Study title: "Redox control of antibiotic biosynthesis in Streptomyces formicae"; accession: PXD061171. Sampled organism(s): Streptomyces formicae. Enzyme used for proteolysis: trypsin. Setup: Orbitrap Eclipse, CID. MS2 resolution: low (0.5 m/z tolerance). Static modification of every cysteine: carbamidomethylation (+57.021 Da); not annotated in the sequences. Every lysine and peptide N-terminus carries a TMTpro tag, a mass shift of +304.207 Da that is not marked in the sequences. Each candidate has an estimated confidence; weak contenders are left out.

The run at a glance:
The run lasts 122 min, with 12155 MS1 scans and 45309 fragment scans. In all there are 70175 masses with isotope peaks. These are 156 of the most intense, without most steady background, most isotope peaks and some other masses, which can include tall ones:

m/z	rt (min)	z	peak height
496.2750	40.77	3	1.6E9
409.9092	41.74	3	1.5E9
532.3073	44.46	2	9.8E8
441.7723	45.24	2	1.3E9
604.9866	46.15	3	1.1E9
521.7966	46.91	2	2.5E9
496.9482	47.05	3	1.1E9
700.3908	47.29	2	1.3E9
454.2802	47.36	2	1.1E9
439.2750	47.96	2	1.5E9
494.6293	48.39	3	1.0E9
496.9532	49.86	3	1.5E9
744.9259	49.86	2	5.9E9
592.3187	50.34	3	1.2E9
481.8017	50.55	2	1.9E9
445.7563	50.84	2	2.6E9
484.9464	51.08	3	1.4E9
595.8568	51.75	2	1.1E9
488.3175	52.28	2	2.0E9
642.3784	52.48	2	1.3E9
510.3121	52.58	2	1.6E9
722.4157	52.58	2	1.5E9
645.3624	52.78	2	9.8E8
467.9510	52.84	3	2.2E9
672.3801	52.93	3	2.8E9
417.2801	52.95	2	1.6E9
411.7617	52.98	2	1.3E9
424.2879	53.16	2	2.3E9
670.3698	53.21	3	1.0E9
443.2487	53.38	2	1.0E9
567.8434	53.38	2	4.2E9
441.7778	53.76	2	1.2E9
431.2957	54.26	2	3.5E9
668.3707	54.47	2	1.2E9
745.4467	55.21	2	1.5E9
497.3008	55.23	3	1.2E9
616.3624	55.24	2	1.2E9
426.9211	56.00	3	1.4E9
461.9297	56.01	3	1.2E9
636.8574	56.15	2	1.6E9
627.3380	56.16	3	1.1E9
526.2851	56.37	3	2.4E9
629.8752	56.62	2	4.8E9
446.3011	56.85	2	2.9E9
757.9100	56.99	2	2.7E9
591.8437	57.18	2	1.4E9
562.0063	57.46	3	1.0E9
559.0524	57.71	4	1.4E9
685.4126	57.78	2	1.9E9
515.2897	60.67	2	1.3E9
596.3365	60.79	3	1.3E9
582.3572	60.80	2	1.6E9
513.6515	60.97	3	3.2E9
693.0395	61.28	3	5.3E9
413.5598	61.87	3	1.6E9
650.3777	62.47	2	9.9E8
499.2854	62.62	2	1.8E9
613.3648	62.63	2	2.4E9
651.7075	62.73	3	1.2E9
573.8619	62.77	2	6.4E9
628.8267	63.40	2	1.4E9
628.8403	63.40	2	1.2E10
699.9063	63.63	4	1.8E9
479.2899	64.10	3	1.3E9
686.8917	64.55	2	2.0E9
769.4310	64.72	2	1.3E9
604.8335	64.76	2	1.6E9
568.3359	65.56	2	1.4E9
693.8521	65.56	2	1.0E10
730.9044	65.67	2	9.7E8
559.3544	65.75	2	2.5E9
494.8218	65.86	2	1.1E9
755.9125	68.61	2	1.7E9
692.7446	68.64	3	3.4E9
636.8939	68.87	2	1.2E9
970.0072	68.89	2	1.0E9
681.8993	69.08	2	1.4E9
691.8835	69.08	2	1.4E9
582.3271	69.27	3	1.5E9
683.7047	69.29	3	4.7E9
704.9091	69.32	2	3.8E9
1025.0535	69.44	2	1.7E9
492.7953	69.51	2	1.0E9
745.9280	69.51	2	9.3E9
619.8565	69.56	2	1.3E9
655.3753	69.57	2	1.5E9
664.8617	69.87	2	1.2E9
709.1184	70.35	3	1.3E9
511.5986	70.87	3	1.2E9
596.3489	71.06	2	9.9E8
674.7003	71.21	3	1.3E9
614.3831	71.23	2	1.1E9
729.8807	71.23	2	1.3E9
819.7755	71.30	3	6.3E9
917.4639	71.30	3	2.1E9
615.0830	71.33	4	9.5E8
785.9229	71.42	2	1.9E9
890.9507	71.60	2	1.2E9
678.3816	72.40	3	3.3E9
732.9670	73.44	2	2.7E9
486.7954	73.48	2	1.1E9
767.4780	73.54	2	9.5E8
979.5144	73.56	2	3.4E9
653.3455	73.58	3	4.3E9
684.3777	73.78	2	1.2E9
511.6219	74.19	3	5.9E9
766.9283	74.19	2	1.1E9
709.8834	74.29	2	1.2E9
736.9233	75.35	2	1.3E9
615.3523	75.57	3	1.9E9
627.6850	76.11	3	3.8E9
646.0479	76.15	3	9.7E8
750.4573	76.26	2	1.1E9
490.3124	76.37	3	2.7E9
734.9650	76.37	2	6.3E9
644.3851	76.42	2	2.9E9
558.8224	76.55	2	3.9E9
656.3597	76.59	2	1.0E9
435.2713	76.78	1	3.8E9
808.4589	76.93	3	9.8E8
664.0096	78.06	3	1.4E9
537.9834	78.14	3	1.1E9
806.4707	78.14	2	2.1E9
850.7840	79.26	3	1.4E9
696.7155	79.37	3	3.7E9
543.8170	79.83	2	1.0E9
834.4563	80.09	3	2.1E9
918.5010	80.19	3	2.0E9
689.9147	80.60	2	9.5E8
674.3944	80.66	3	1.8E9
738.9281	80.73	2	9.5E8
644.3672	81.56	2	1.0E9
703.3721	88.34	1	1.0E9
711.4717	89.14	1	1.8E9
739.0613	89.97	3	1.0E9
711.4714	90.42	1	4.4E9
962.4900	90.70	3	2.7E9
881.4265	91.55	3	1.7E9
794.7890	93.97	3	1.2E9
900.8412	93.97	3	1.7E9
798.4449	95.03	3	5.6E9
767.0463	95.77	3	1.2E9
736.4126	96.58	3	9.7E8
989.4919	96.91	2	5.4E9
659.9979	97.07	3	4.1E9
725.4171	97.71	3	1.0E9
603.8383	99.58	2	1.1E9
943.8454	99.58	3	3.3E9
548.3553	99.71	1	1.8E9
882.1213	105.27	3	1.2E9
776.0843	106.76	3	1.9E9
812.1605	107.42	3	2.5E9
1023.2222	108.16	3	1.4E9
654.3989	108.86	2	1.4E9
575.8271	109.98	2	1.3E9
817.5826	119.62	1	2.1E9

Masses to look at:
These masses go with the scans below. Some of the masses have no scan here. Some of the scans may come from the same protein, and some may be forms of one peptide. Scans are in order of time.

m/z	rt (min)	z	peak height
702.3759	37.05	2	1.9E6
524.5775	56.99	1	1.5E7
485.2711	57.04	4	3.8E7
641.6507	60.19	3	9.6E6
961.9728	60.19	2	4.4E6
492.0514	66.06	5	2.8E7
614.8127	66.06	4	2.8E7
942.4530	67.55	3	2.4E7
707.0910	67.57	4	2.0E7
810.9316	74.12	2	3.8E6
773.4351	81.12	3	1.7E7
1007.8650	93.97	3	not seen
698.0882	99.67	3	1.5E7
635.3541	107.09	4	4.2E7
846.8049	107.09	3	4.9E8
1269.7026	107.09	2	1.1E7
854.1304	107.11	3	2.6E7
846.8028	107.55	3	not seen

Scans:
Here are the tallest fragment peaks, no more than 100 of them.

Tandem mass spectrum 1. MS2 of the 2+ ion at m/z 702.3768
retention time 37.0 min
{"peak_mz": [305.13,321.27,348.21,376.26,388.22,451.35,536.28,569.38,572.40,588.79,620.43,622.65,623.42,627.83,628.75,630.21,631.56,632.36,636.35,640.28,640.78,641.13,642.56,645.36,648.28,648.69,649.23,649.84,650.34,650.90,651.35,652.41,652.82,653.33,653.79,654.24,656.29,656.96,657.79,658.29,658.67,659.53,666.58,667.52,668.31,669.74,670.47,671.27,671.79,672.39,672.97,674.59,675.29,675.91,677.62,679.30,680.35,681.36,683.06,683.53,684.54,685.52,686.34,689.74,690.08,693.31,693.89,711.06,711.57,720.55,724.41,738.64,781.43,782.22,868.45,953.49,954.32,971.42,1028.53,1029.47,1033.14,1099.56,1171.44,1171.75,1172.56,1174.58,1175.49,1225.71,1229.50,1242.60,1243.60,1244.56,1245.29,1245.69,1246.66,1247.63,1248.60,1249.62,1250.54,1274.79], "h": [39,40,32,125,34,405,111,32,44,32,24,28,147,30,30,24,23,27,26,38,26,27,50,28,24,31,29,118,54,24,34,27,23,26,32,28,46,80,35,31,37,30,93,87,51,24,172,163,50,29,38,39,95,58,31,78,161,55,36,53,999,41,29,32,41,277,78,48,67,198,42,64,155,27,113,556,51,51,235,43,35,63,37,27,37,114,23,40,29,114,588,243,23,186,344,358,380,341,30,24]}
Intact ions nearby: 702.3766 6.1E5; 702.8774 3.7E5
Candidates, best first:
1. ACSGTGDK (confident)
Protein: Chaperone protein DnaJ (dnaJ, A0A291QCA4)
Labelled peaks: 348.21 is a1+, 376.26 is b1+, 451.35 is y1+, 536.28 is b2+, 623.42 is y3+ or b3+, 680.35 is b4+, 681.36 is b4+ isotope, 693.31 is precursor-H2O++, 724.41 is y4+, 781.43 is y5+ or b5+, 868.45 is y6+, 953.49 is b7+, 954.32 is b7+ isotope, 1028.53 is y7+, 1029.47 is y7+ isotope

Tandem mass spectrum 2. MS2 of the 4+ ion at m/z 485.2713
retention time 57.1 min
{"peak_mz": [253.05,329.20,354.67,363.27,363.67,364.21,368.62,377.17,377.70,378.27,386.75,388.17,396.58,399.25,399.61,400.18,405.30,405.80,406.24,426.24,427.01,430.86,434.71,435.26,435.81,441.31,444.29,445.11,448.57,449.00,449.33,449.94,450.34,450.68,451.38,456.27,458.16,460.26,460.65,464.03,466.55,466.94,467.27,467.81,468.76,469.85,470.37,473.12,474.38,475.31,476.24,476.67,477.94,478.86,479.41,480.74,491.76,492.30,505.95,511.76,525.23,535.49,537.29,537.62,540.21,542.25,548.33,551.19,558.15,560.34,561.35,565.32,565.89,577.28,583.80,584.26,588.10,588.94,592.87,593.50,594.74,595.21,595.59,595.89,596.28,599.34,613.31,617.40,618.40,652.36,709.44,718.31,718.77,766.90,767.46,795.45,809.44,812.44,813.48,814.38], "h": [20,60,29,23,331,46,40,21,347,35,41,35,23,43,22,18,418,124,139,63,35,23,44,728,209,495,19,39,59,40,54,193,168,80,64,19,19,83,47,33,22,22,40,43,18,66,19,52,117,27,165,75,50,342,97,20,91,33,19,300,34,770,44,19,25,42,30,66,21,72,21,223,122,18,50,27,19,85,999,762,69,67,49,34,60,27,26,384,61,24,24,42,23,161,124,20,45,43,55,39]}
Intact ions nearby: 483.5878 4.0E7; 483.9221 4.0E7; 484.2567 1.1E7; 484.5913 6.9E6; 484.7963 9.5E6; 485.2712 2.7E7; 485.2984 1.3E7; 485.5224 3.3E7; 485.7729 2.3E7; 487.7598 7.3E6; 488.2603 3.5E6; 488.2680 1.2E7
Candidates, best first:
1. TPGGHDLFPVAGRPGR (confident)
Protein: Secreted protein (KY5_3374c, A0A291Q9U0)
Labelled peaks: 329.20 is y3+, 377.70 is b5++, 405.30 is y8++, 435.26 is b6++, 441.31 is y12+++, 460.26 is y13+++, 478.86 is y9++, 491.76 is b7++, 511.76 is y15+++, 535.49 is y10++, 560.34 is b3+, 561.35 is b3+ isotope, 565.32 is b8++, 588.94 is b15+++, 592.87 is y11++, 613.31 is y6+, 617.40 is b4+, 618.40 is b4+ isotope, 766.90 is y15++, 809.44 is y8+

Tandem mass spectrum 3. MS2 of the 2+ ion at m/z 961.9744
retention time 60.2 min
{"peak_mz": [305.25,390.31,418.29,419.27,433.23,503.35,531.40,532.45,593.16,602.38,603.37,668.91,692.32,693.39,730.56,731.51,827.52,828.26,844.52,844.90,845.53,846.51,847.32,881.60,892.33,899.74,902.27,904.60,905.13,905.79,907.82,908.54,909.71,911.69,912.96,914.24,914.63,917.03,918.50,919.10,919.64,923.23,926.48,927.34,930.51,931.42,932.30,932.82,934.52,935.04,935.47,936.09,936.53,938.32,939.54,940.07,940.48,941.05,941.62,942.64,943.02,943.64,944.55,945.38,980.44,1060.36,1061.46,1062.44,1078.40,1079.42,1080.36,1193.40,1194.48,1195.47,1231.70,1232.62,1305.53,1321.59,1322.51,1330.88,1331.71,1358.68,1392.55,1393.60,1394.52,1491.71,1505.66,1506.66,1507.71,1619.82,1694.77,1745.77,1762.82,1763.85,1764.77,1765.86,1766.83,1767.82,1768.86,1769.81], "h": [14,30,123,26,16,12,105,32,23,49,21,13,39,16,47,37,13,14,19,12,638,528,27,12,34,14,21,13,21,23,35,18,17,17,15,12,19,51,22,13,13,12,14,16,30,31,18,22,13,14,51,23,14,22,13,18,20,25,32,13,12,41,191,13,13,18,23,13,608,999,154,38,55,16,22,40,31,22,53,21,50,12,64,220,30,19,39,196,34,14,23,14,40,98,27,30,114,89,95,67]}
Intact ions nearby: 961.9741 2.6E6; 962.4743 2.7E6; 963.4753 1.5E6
Candidates, best first:
1. LIAQDPCEVCGGSGR (confident)
Protein: Chaperone protein DnaJ (dnaJ, A0A291QCA4)
Labelled peaks: 390.31 is a1+, 418.29 is b1+, 419.27 is b1+ isotope, 433.23 is y5+, 531.40 is b2+, 532.45 is b2+ isotope, 593.16 is y6+, 602.38 is b3+, 603.37 is b3+ isotope, 692.32 is y7+, 693.39 is y7+ isotope, 730.56 is b4+, 845.53 is b5+, 1061.46 is y10-NH3+, 1062.44 is y10-NH3+ isotope, 1078.40 is y10+, 1193.40 is y11+, 1231.70 is b8+, 1321.59 is y12+, 1392.55 is y13+, 1505.66 is y14+

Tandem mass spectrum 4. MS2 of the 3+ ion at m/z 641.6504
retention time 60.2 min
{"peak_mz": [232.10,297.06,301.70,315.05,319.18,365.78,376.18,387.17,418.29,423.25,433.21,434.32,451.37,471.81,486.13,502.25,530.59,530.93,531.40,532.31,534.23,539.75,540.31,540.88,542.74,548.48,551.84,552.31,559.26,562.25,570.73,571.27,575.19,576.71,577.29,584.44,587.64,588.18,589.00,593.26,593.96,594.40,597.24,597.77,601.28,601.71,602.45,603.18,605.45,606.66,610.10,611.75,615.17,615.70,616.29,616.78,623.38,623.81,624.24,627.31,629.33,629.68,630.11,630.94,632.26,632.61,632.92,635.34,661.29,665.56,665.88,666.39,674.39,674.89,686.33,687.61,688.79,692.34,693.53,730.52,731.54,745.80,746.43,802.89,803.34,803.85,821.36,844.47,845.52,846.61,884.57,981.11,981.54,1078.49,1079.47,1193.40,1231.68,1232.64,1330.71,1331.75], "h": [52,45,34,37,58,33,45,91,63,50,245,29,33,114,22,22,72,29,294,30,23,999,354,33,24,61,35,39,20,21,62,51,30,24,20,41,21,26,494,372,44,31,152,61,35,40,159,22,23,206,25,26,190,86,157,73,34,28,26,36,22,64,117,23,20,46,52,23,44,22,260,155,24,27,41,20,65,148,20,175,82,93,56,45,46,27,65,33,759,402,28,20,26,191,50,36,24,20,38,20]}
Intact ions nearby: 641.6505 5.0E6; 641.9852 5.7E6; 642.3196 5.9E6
The same neutral mass as scan 3, in a different charge state and at about the same time. The peaks in common include that scan's b4+, b5+, b8+, y5+, y6+, y7+, y10+ and y11+.
Candidates, best first:
1. LIAQDPCEVCGGSGR (confident)
Protein: Chaperone protein DnaJ (dnaJ, A0A291QCA4)
Labelled peaks: 232.10 is y2+, 319.18 is y3+, 376.18 is y4+, 418.29 is b1+, 433.21 is y5+, 434.32 is y5+ isotope, 471.81 is b6++, 531.40 is b2+, 532.31 is b2+ isotope, 539.75 is y10++, 551.84 is b7++, 584.44 is b3-H2O+, 593.26 is y6+, 597.24 is y11++, 602.45 is b3+, 661.29 is y12++, 665.88 is b9++, 692.34 is y7+, 693.53 is y7+ isotope, 730.52 is b4+, 731.54 is b4+ isotope, 745.80 is b10++, 802.89 is b12++, 821.36 is y8+, 845.52 is b5+, 981.54 is y9+, 1078.49 is y10+, 1079.47 is y10+ isotope, 1193.40 is y11+, 1231.68 is b8+, 1232.64 is b8+ isotope, 1330.71 is b9+, 1331.75 is b9+ isotope

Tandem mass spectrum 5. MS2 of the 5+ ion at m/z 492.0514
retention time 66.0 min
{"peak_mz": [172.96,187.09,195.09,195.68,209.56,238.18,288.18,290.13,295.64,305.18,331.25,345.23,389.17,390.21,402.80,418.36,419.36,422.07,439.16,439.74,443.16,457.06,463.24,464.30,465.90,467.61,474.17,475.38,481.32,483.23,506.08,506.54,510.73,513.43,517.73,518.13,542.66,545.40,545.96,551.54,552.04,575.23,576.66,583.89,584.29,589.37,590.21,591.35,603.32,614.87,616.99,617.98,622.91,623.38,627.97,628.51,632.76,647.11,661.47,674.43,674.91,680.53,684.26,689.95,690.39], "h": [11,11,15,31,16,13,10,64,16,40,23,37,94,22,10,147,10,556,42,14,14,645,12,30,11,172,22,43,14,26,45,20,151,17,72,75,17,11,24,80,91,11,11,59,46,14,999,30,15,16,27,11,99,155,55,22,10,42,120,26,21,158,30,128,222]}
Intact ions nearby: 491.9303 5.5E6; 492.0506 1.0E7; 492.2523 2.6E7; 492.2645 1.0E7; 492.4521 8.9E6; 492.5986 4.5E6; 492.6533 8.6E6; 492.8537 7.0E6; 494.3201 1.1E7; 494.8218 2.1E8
Candidates, best first:
1. LGDVDGLYHHHYGIGEVDR (confident)
Protein: Geranyl diphosphate 2-C-methyltransferase (KY5_0685, A0A291Q2F3)
Labelled peaks: 290.13 is y2+, 389.17 is y3+, 418.36 is b1+, 419.36 is b1+ isotope, 475.38 is b2+, 518.13 is y4+, 590.21 is b3+ or y15+++, 623.38 is y16+++, 661.47 is y17+++ or a4+, 680.53 is y18+++, 690.39 is b16+++

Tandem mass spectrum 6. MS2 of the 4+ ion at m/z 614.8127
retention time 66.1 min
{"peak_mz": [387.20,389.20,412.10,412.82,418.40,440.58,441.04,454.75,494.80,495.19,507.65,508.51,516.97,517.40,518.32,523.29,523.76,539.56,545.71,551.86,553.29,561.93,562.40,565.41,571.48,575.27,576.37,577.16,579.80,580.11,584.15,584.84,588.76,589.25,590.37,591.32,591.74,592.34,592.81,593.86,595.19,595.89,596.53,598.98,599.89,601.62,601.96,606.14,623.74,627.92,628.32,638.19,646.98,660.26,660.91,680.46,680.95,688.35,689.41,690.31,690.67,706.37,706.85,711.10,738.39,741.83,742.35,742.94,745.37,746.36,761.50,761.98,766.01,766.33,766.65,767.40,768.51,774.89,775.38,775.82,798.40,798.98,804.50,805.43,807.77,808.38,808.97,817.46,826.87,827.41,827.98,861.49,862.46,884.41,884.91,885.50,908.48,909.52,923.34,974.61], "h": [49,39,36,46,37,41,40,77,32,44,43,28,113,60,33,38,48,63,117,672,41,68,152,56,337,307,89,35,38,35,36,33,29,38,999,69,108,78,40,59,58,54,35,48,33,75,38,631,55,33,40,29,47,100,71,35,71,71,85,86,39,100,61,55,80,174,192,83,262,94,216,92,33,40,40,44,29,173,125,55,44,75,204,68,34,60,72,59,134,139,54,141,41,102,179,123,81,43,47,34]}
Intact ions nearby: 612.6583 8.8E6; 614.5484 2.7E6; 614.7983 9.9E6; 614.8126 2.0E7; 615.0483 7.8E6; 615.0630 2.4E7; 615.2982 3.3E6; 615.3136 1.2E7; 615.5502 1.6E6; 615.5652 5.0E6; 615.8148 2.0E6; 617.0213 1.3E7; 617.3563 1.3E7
The same neutral mass as scan 5, at another charge and at about the same time. Shared peaks include that scan's b1+, b16+++ and y3+.
Candidates, best first:
1. LGDVDGLYHHHYGIGEVDR (confident)
Protein: Geranyl diphosphate 2-C-methyltransferase (KY5_0685, A0A291Q2F3)
Labelled peaks: 389.20 is y3+, 418.40 is b1+, 551.86 is y14+++, 562.40 is a3+, 571.48 is b12+++, 575.27 is y5+, 576.37 is y5+ isotope, 590.37 is b3+, 591.32 is b3+ isotope, 591.74 is y10++, 660.26 is y11++, 688.35 is y6+, 689.41 is b4+, 690.31 is b16+++, 706.37 is b10++, 741.83 is y12++, 745.37 is y7+, 746.36 is y7+ isotope, 774.89 is b11++, 804.50 is b5+, 805.43 is b5+ isotope, 826.87 is y14++, 861.49 is b6+, 862.46 is b6+ isotope, 884.41 is y15++, 908.48 is y8+, 909.52 is y8+ isotope, 974.61 is b7+

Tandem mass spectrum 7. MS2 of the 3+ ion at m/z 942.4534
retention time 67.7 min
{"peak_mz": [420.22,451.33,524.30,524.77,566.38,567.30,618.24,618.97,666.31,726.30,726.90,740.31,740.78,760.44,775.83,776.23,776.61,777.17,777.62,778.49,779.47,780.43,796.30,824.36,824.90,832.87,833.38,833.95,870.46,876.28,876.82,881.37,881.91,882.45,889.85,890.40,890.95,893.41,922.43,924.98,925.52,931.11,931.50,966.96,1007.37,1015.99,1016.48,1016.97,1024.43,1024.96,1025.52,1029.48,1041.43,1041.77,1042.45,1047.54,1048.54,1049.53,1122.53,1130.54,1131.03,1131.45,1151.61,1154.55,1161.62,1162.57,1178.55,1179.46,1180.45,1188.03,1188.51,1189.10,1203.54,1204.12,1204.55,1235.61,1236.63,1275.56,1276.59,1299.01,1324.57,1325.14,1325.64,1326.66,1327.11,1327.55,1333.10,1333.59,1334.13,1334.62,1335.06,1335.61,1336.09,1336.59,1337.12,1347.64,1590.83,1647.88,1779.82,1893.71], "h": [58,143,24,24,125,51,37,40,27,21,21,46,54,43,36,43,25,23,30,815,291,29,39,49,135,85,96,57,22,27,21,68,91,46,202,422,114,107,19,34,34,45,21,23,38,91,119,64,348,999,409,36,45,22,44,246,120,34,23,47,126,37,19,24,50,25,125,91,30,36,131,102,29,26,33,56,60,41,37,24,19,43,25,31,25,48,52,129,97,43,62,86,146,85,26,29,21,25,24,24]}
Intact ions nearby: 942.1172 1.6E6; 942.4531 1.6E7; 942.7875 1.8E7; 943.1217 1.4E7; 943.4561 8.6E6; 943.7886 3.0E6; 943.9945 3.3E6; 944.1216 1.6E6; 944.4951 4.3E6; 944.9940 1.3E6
Candidates, best first:
1. DVFTCNHGPFANNPGDPDDK (confident)
Protein: GH64 domain-containing protein (KY5_7068c, A0A291QKP8)
Labelled peaks: 420.22 is b1+, 451.33 is y1+, 524.30 is y7++, 566.38 is y2+, 567.30 is y2+ isotope, 666.31 is b3+, 740.31 is b10++, 760.44 is y4-H2O+, 775.83 is b11++, 778.49 is y4+, 779.47 is y4+ isotope, 833.38 is b12++, 890.40 is b13++, 893.41 is y5+ or y14++, 966.96 is b15++, 1024.96 is b16++, 1029.48 is y7-H2O+, 1041.43 is b6+, 1047.54 is y7+, 1048.54 is y7+ isotope, 1130.54 is b18++, 1161.62 is y8+, 1162.57 is y8+ isotope, 1178.55 is b7+, 1179.46 is b7+ isotope, 1188.51 is b19++, 1203.54 is y19++, 1235.61 is b8+, 1275.56 is y9+, 1276.59 is y9+ isotope, 1590.83 is y12+, 1647.88 is y13+

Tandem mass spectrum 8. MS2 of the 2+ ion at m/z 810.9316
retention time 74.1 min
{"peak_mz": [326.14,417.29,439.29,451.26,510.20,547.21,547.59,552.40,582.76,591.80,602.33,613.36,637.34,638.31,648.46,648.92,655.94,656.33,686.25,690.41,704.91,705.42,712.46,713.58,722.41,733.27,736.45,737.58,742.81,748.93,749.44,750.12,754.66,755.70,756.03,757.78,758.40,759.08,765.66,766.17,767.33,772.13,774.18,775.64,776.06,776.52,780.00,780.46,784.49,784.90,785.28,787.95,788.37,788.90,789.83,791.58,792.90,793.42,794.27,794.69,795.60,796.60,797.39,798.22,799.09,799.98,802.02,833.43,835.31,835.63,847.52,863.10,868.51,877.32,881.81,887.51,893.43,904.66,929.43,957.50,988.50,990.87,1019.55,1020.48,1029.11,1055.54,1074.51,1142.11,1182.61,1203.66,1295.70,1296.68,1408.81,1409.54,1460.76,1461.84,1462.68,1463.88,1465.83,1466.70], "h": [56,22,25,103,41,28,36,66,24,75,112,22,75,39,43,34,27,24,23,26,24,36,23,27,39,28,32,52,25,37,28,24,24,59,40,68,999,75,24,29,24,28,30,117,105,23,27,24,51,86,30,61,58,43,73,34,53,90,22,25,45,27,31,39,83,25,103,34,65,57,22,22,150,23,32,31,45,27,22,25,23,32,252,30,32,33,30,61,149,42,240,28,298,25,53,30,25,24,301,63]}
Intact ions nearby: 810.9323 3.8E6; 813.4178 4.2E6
Candidates, best first:
1. LESAQADYLLGH (confident)
Protein: Geranyl diphosphate 2-C-methyltransferase (KY5_0685, A0A291Q2F3)
Labelled peaks: 326.14 is y3+, 439.29 is y4+, 602.33 is y5+, 705.42 is b4+, 788.37 is y7+, 802.02 is precursor-H2O++, 833.43 is b5+, 887.51 is b6-NH3+, 904.66 is b6+, 1019.55 is b7+, 1020.48 is b7+ isotope, 1074.51 is y10+, 1182.61 is b8+, 1203.66 is y11+, 1295.70 is b9+, 1296.68 is b9+ isotope, 1408.81 is b10+, 1465.83 is b11+, 1466.70 is b11+ isotope

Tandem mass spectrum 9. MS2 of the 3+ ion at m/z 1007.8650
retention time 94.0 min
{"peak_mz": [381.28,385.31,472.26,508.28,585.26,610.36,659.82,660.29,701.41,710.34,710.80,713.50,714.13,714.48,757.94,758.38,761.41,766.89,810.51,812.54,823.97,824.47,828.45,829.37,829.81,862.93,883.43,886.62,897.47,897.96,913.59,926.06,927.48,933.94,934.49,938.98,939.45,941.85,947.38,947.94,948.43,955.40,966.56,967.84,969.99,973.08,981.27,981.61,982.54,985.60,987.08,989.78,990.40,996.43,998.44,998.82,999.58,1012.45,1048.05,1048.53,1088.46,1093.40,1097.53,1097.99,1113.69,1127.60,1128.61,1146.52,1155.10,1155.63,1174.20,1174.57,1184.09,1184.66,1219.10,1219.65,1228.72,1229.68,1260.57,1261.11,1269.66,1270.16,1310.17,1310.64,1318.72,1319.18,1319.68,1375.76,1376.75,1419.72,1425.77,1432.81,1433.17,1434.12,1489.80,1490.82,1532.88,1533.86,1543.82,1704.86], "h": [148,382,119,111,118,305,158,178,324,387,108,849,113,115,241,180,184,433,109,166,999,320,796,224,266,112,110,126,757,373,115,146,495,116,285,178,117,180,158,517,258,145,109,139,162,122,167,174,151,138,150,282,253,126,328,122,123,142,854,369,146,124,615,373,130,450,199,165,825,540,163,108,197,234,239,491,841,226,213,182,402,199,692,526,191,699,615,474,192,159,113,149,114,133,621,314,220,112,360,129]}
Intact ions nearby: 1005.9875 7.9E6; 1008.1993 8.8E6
Candidates, best first:
1. RGQDIESEVTLNFTEAVDGATVPLR (confident)
Protein: Chaperone protein DnaJ (dnaJ, A0A291QCA4)
Labelled peaks: 381.28 is b4++, 385.31 is y3+, 585.26 is y5+, 610.36 is b8++, 659.82 is b9++, 710.34 is b10++, 713.50 is y7+, 761.41 is b4+, 766.89 is b11++, 810.51 is y8-H2O+, 823.97 is b12++, 828.45 is y8+, 829.37 is y8+ isotope, 897.47 is b13++, 927.48 is y9+, 938.98 is b14-H2O++, 947.94 is b14++, 966.56 is y18++, 981.61 is y10-NH3+, 985.60 is b6-H2O+, 998.44 is y10+, 1012.45 is b15++, 1048.05 is b16++, 1097.53 is b17++, 1127.60 is y11+, 1128.61 is y11+ isotope, 1155.10 is b18++, 1174.57 is b19-H2O++, 1184.09 is b19++, 1219.10 is b20++, 1219.65 is b8+, 1228.72 is y12+, 1229.68 is y12+ isotope, 1269.66 is b21++, 1310.17 is b22-H2O++, 1318.72 is b9+, 1319.18 is b22++, 1375.76 is y13+, 1376.75 is y13+ isotope, 1419.72 is b10+, 1489.80 is y14+, 1490.82 is y14+ isotope, 1532.88 is b11+, 1533.86 is b11+ isotope

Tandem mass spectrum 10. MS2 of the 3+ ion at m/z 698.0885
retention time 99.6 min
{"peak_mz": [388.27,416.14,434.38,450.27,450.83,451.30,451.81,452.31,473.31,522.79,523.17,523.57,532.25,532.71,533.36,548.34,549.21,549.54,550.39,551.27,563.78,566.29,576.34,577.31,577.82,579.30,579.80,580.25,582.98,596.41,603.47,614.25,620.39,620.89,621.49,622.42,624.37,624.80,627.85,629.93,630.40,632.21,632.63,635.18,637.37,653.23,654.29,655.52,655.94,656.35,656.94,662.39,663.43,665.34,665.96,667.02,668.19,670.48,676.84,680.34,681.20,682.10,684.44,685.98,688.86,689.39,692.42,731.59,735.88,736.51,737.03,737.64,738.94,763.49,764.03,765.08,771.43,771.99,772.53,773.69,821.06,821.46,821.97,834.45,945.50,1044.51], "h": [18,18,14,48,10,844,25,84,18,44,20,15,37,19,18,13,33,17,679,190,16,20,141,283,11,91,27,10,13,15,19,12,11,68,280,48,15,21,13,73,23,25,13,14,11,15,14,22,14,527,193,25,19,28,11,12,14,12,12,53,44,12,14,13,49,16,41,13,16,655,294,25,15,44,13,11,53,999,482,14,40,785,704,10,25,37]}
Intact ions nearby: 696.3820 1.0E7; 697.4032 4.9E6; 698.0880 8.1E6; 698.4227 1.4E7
Candidates, best first:
1. DSDPLIVLTAAAAVK (confident)
Protein: Helix-turn-helix domain-containing protein (J4032_18320, A0ABY3WKS1)
Labelled peaks: 451.30 is y1+, 522.79 is b7++, 550.39 is y2+, 551.27 is y2+ isotope, 579.30 is b8++, 620.89 is b9-H2O++, 621.49 is y3+, 629.93 is b9++, 656.35 is b10-H2O++, 665.34 is b10++, 763.49 is y5+, 771.99 is b13++, 821.46 is b14++, 945.50 is b6+, 1044.51 is b7+

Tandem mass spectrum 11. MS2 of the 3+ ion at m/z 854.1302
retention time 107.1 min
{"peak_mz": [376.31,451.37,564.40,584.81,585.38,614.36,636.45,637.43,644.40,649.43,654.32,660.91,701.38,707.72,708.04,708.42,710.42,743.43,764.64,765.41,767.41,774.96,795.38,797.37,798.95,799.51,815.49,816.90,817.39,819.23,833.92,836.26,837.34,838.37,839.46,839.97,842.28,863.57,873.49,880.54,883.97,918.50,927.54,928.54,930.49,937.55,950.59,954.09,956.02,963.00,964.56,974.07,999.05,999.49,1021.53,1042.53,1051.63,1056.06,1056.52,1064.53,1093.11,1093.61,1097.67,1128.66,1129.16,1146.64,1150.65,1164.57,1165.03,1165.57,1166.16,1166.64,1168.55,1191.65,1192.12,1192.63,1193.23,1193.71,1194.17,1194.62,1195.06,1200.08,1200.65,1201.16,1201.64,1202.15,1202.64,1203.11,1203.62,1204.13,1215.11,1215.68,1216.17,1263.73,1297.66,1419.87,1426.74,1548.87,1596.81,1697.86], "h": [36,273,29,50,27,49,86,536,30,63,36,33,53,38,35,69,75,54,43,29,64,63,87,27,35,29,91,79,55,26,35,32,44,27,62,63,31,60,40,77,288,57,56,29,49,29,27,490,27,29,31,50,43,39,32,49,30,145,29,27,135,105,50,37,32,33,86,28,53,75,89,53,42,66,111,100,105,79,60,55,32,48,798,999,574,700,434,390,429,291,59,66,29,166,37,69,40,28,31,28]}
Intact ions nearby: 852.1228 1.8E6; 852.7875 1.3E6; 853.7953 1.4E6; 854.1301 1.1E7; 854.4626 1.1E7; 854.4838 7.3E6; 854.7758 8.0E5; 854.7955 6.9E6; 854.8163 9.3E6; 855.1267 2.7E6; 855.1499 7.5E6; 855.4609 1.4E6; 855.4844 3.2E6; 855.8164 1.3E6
Candidates, best first: unassigned

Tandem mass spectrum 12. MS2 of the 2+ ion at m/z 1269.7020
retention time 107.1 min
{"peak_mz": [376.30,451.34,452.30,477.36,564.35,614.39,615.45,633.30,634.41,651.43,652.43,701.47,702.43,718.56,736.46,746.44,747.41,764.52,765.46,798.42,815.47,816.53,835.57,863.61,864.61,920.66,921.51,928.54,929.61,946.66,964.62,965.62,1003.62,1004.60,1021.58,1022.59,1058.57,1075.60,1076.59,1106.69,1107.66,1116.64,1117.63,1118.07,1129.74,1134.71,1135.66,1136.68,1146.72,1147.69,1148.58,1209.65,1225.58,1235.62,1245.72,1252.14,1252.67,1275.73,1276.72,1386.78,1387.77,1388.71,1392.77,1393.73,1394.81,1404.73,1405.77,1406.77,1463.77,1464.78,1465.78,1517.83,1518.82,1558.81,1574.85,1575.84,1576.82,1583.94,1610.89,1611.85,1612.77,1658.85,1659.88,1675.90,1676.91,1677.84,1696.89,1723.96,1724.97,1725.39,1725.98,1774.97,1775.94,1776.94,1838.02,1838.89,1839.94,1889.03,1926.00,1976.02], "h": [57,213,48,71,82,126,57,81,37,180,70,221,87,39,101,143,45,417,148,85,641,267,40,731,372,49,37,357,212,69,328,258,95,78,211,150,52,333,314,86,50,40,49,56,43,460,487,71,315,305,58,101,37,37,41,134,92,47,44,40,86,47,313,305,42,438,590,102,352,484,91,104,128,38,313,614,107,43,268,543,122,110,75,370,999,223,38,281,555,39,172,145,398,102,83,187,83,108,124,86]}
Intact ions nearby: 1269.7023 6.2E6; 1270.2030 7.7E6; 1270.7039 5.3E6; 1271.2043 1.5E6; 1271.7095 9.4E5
Candidates, best first:
1. ATSSLVTGIEEAFINSYK (confident)
Protein: Geranyl diphosphate 2-C-methyltransferase (KY5_0685, A0A291Q2F3)
Labelled peaks: 376.30 is b1+, 451.34 is y1+, 452.30 is y1+ isotope, 477.36 is b2+, 564.35 is b3+, 614.39 is y2+, 615.45 is y2+ isotope, 633.30 is b4-H2O+, 634.41 is b4-H2O+ isotope, 651.43 is b4+, 652.43 is b4+ isotope, 701.47 is y3+, 702.43 is y3+ isotope, 736.46 is a5+, 746.44 is b5-H2O+, 764.52 is b5+, 765.46 is b5+ isotope, 798.42 is y4-NH3+, 815.47 is y4+, 816.53 is y4+ isotope, 835.57 is a6+, 863.61 is b6+, 864.61 is b6+ isotope, 928.54 is y5+, 929.61 is y5+ isotope, 946.66 is b7-H2O+, 964.62 is b7+, 965.62 is b7+ isotope, 1003.62 is b8-H2O+, 1021.58 is b8+, 1022.59 is b8+ isotope, 1058.57 is y6-NH3+, 1075.60 is y6+, 1106.69 is a9+, 1116.64 is b9-H2O+, 1117.63 is b9-NH3+, 1129.74 is y7-NH3+, 1134.71 is b9+, 1146.72 is y7+, 1245.72 is b10-H2O+, 1275.73 is y8+, 1276.72 is y8+ isotope, 1386.78 is y9-H2O+, 1387.77 is y9-NH3+, 1388.71 is y9-NH3+ isotope, 1392.77 is b11+, 1393.73 is b11+ isotope, 1404.73 is y9+, 1463.77 is b12+, 1517.83 is y10+, 1574.85 is y11+, 1610.89 is b13+, 1658.85 is y12-NH3+, 1659.88 is y12-NH3+ isotope, 1675.90 is y12+, 1723.96 is b14+, 1774.97 is y13+, 1838.02 is b15+

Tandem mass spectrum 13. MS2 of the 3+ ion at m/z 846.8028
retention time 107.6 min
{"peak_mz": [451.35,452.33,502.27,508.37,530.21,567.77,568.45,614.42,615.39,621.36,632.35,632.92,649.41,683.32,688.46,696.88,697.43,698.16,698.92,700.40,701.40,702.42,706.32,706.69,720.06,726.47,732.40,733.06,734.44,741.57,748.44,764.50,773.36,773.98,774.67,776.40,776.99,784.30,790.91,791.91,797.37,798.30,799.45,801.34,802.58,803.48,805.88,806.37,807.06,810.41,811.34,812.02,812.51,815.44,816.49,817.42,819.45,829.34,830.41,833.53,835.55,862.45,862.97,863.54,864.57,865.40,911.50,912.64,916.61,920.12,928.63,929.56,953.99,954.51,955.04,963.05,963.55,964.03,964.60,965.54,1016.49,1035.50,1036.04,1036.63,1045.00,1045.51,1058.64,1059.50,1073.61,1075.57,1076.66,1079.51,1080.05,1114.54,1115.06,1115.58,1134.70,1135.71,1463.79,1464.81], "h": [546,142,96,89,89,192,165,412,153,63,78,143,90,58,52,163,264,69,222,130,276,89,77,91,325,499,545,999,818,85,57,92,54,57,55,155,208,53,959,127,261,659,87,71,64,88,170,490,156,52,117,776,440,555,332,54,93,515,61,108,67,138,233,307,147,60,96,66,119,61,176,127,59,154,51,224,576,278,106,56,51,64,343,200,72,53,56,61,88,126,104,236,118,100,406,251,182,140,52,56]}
The same neutral mass as scan 12, in a different charge state and at about the same time. The peaks in common include that scan's b9+, b12+, y1+, y2+, y3+, y4+, y5+ and y6+.
Candidates, best first:
1. ATSSLVTGIEEAFINSYK (confident)
Protein: Geranyl diphosphate 2-C-methyltransferase (KY5_0685, A0A291Q2F3)
Labelled peaks: 451.35 is y1+, 452.33 is y1+ isotope, 567.77 is b9++, 614.42 is y2+, 615.39 is y2+ isotope, 632.35 is b10++, 696.88 is b11++, 701.40 is y3+, 702.42 is y3+ isotope, 732.40 is b12++, 764.50 is b5+, 806.37 is b13++, 815.44 is y4+, 816.49 is y4+ isotope, 835.55 is a6+, 862.97 is b14++, 863.54 is b6+, 864.57 is b6+ isotope, 911.50 is y5-NH3+, 912.64 is y5-NH3+ isotope, 928.63 is y5+, 929.56 is y5+ isotope, 953.99 is b16-H2O++, 963.05 is b16++, 1058.64 is y6-NH3+, 1075.57 is y6+, 1076.66 is y6+ isotope, 1134.70 is b9+, 1135.71 is b9+ isotope, 1463.79 is b12+, 1464.81 is b12+ isotope

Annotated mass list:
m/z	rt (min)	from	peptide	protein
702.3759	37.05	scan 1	ACSGTGDK	dnaJ
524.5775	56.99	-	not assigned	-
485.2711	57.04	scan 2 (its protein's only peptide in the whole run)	TPGGHDLFPVAGRPGR	Secreted protein (A0A291Q9U0) (rests on one peptide)
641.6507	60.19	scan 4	LIAQDPCEVCGGSGR	dnaJ
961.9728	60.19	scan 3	LIAQDPCEVCGGSGR	dnaJ
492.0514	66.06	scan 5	LGDVDGLYHHHYGIGEVDR	Geranyl diphosphate 2-C-methyltransferase (A0A291Q2F3)
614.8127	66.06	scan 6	LGDVDGLYHHHYGIGEVDR	Geranyl diphosphate 2-C-methyltransferase (A0A291Q2F3)
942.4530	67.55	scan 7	DVFTCNHGPFANNPGDPDDK	GH64 domain-containing protein (A0A291QKP8)
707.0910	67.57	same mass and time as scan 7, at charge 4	DVFTCNHGPFANNPGDPDDK	GH64 domain-containing protein (A0A291QKP8)
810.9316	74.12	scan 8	LESAQADYLLGH	Geranyl diphosphate 2-C-methyltransferase (A0A291Q2F3)
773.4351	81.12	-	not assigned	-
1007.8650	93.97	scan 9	RGQDIESEVTLNFTEAVDGATVPLR	dnaJ
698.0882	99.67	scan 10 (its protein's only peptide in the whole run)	DSDPLIVLTAAAAVK	Helix-turn-helix domain-containing protein (A0ABY3WKS1) (rests on one peptide)
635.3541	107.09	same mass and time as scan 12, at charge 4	ATSSLVTGIEEAFINSYK	Geranyl diphosphate 2-C-methyltransferase (A0A291Q2F3)
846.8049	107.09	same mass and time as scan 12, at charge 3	ATSSLVTGIEEAFINSYK	Geranyl diphosphate 2-C-methyltransferase (A0A291Q2F3)
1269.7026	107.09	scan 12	ATSSLVTGIEEAFINSYK	Geranyl diphosphate 2-C-methyltransferase (A0A291Q2F3)
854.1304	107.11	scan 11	not assigned	-
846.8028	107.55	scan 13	ATSSLVTGIEEAFINSYK	Geranyl diphosphate 2-C-methyltransferase (A0A291Q2F3)

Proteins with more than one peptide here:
- Scans 1, 3, 4 and 9: 3 peptides of Chaperone protein DnaJ (dnaJ, A0A291QCA4). These scans cover residues 146-170, 179-186 and 224-238 of its 397 residues.
- Scans 5, 6, 8, 12 and 13: 3 peptides of Geranyl diphosphate 2-C-methyltransferase (KY5_0685, A0A291Q2F3). These scans cover residues 45-63, 85-96 and 266-283 of its 297 residues.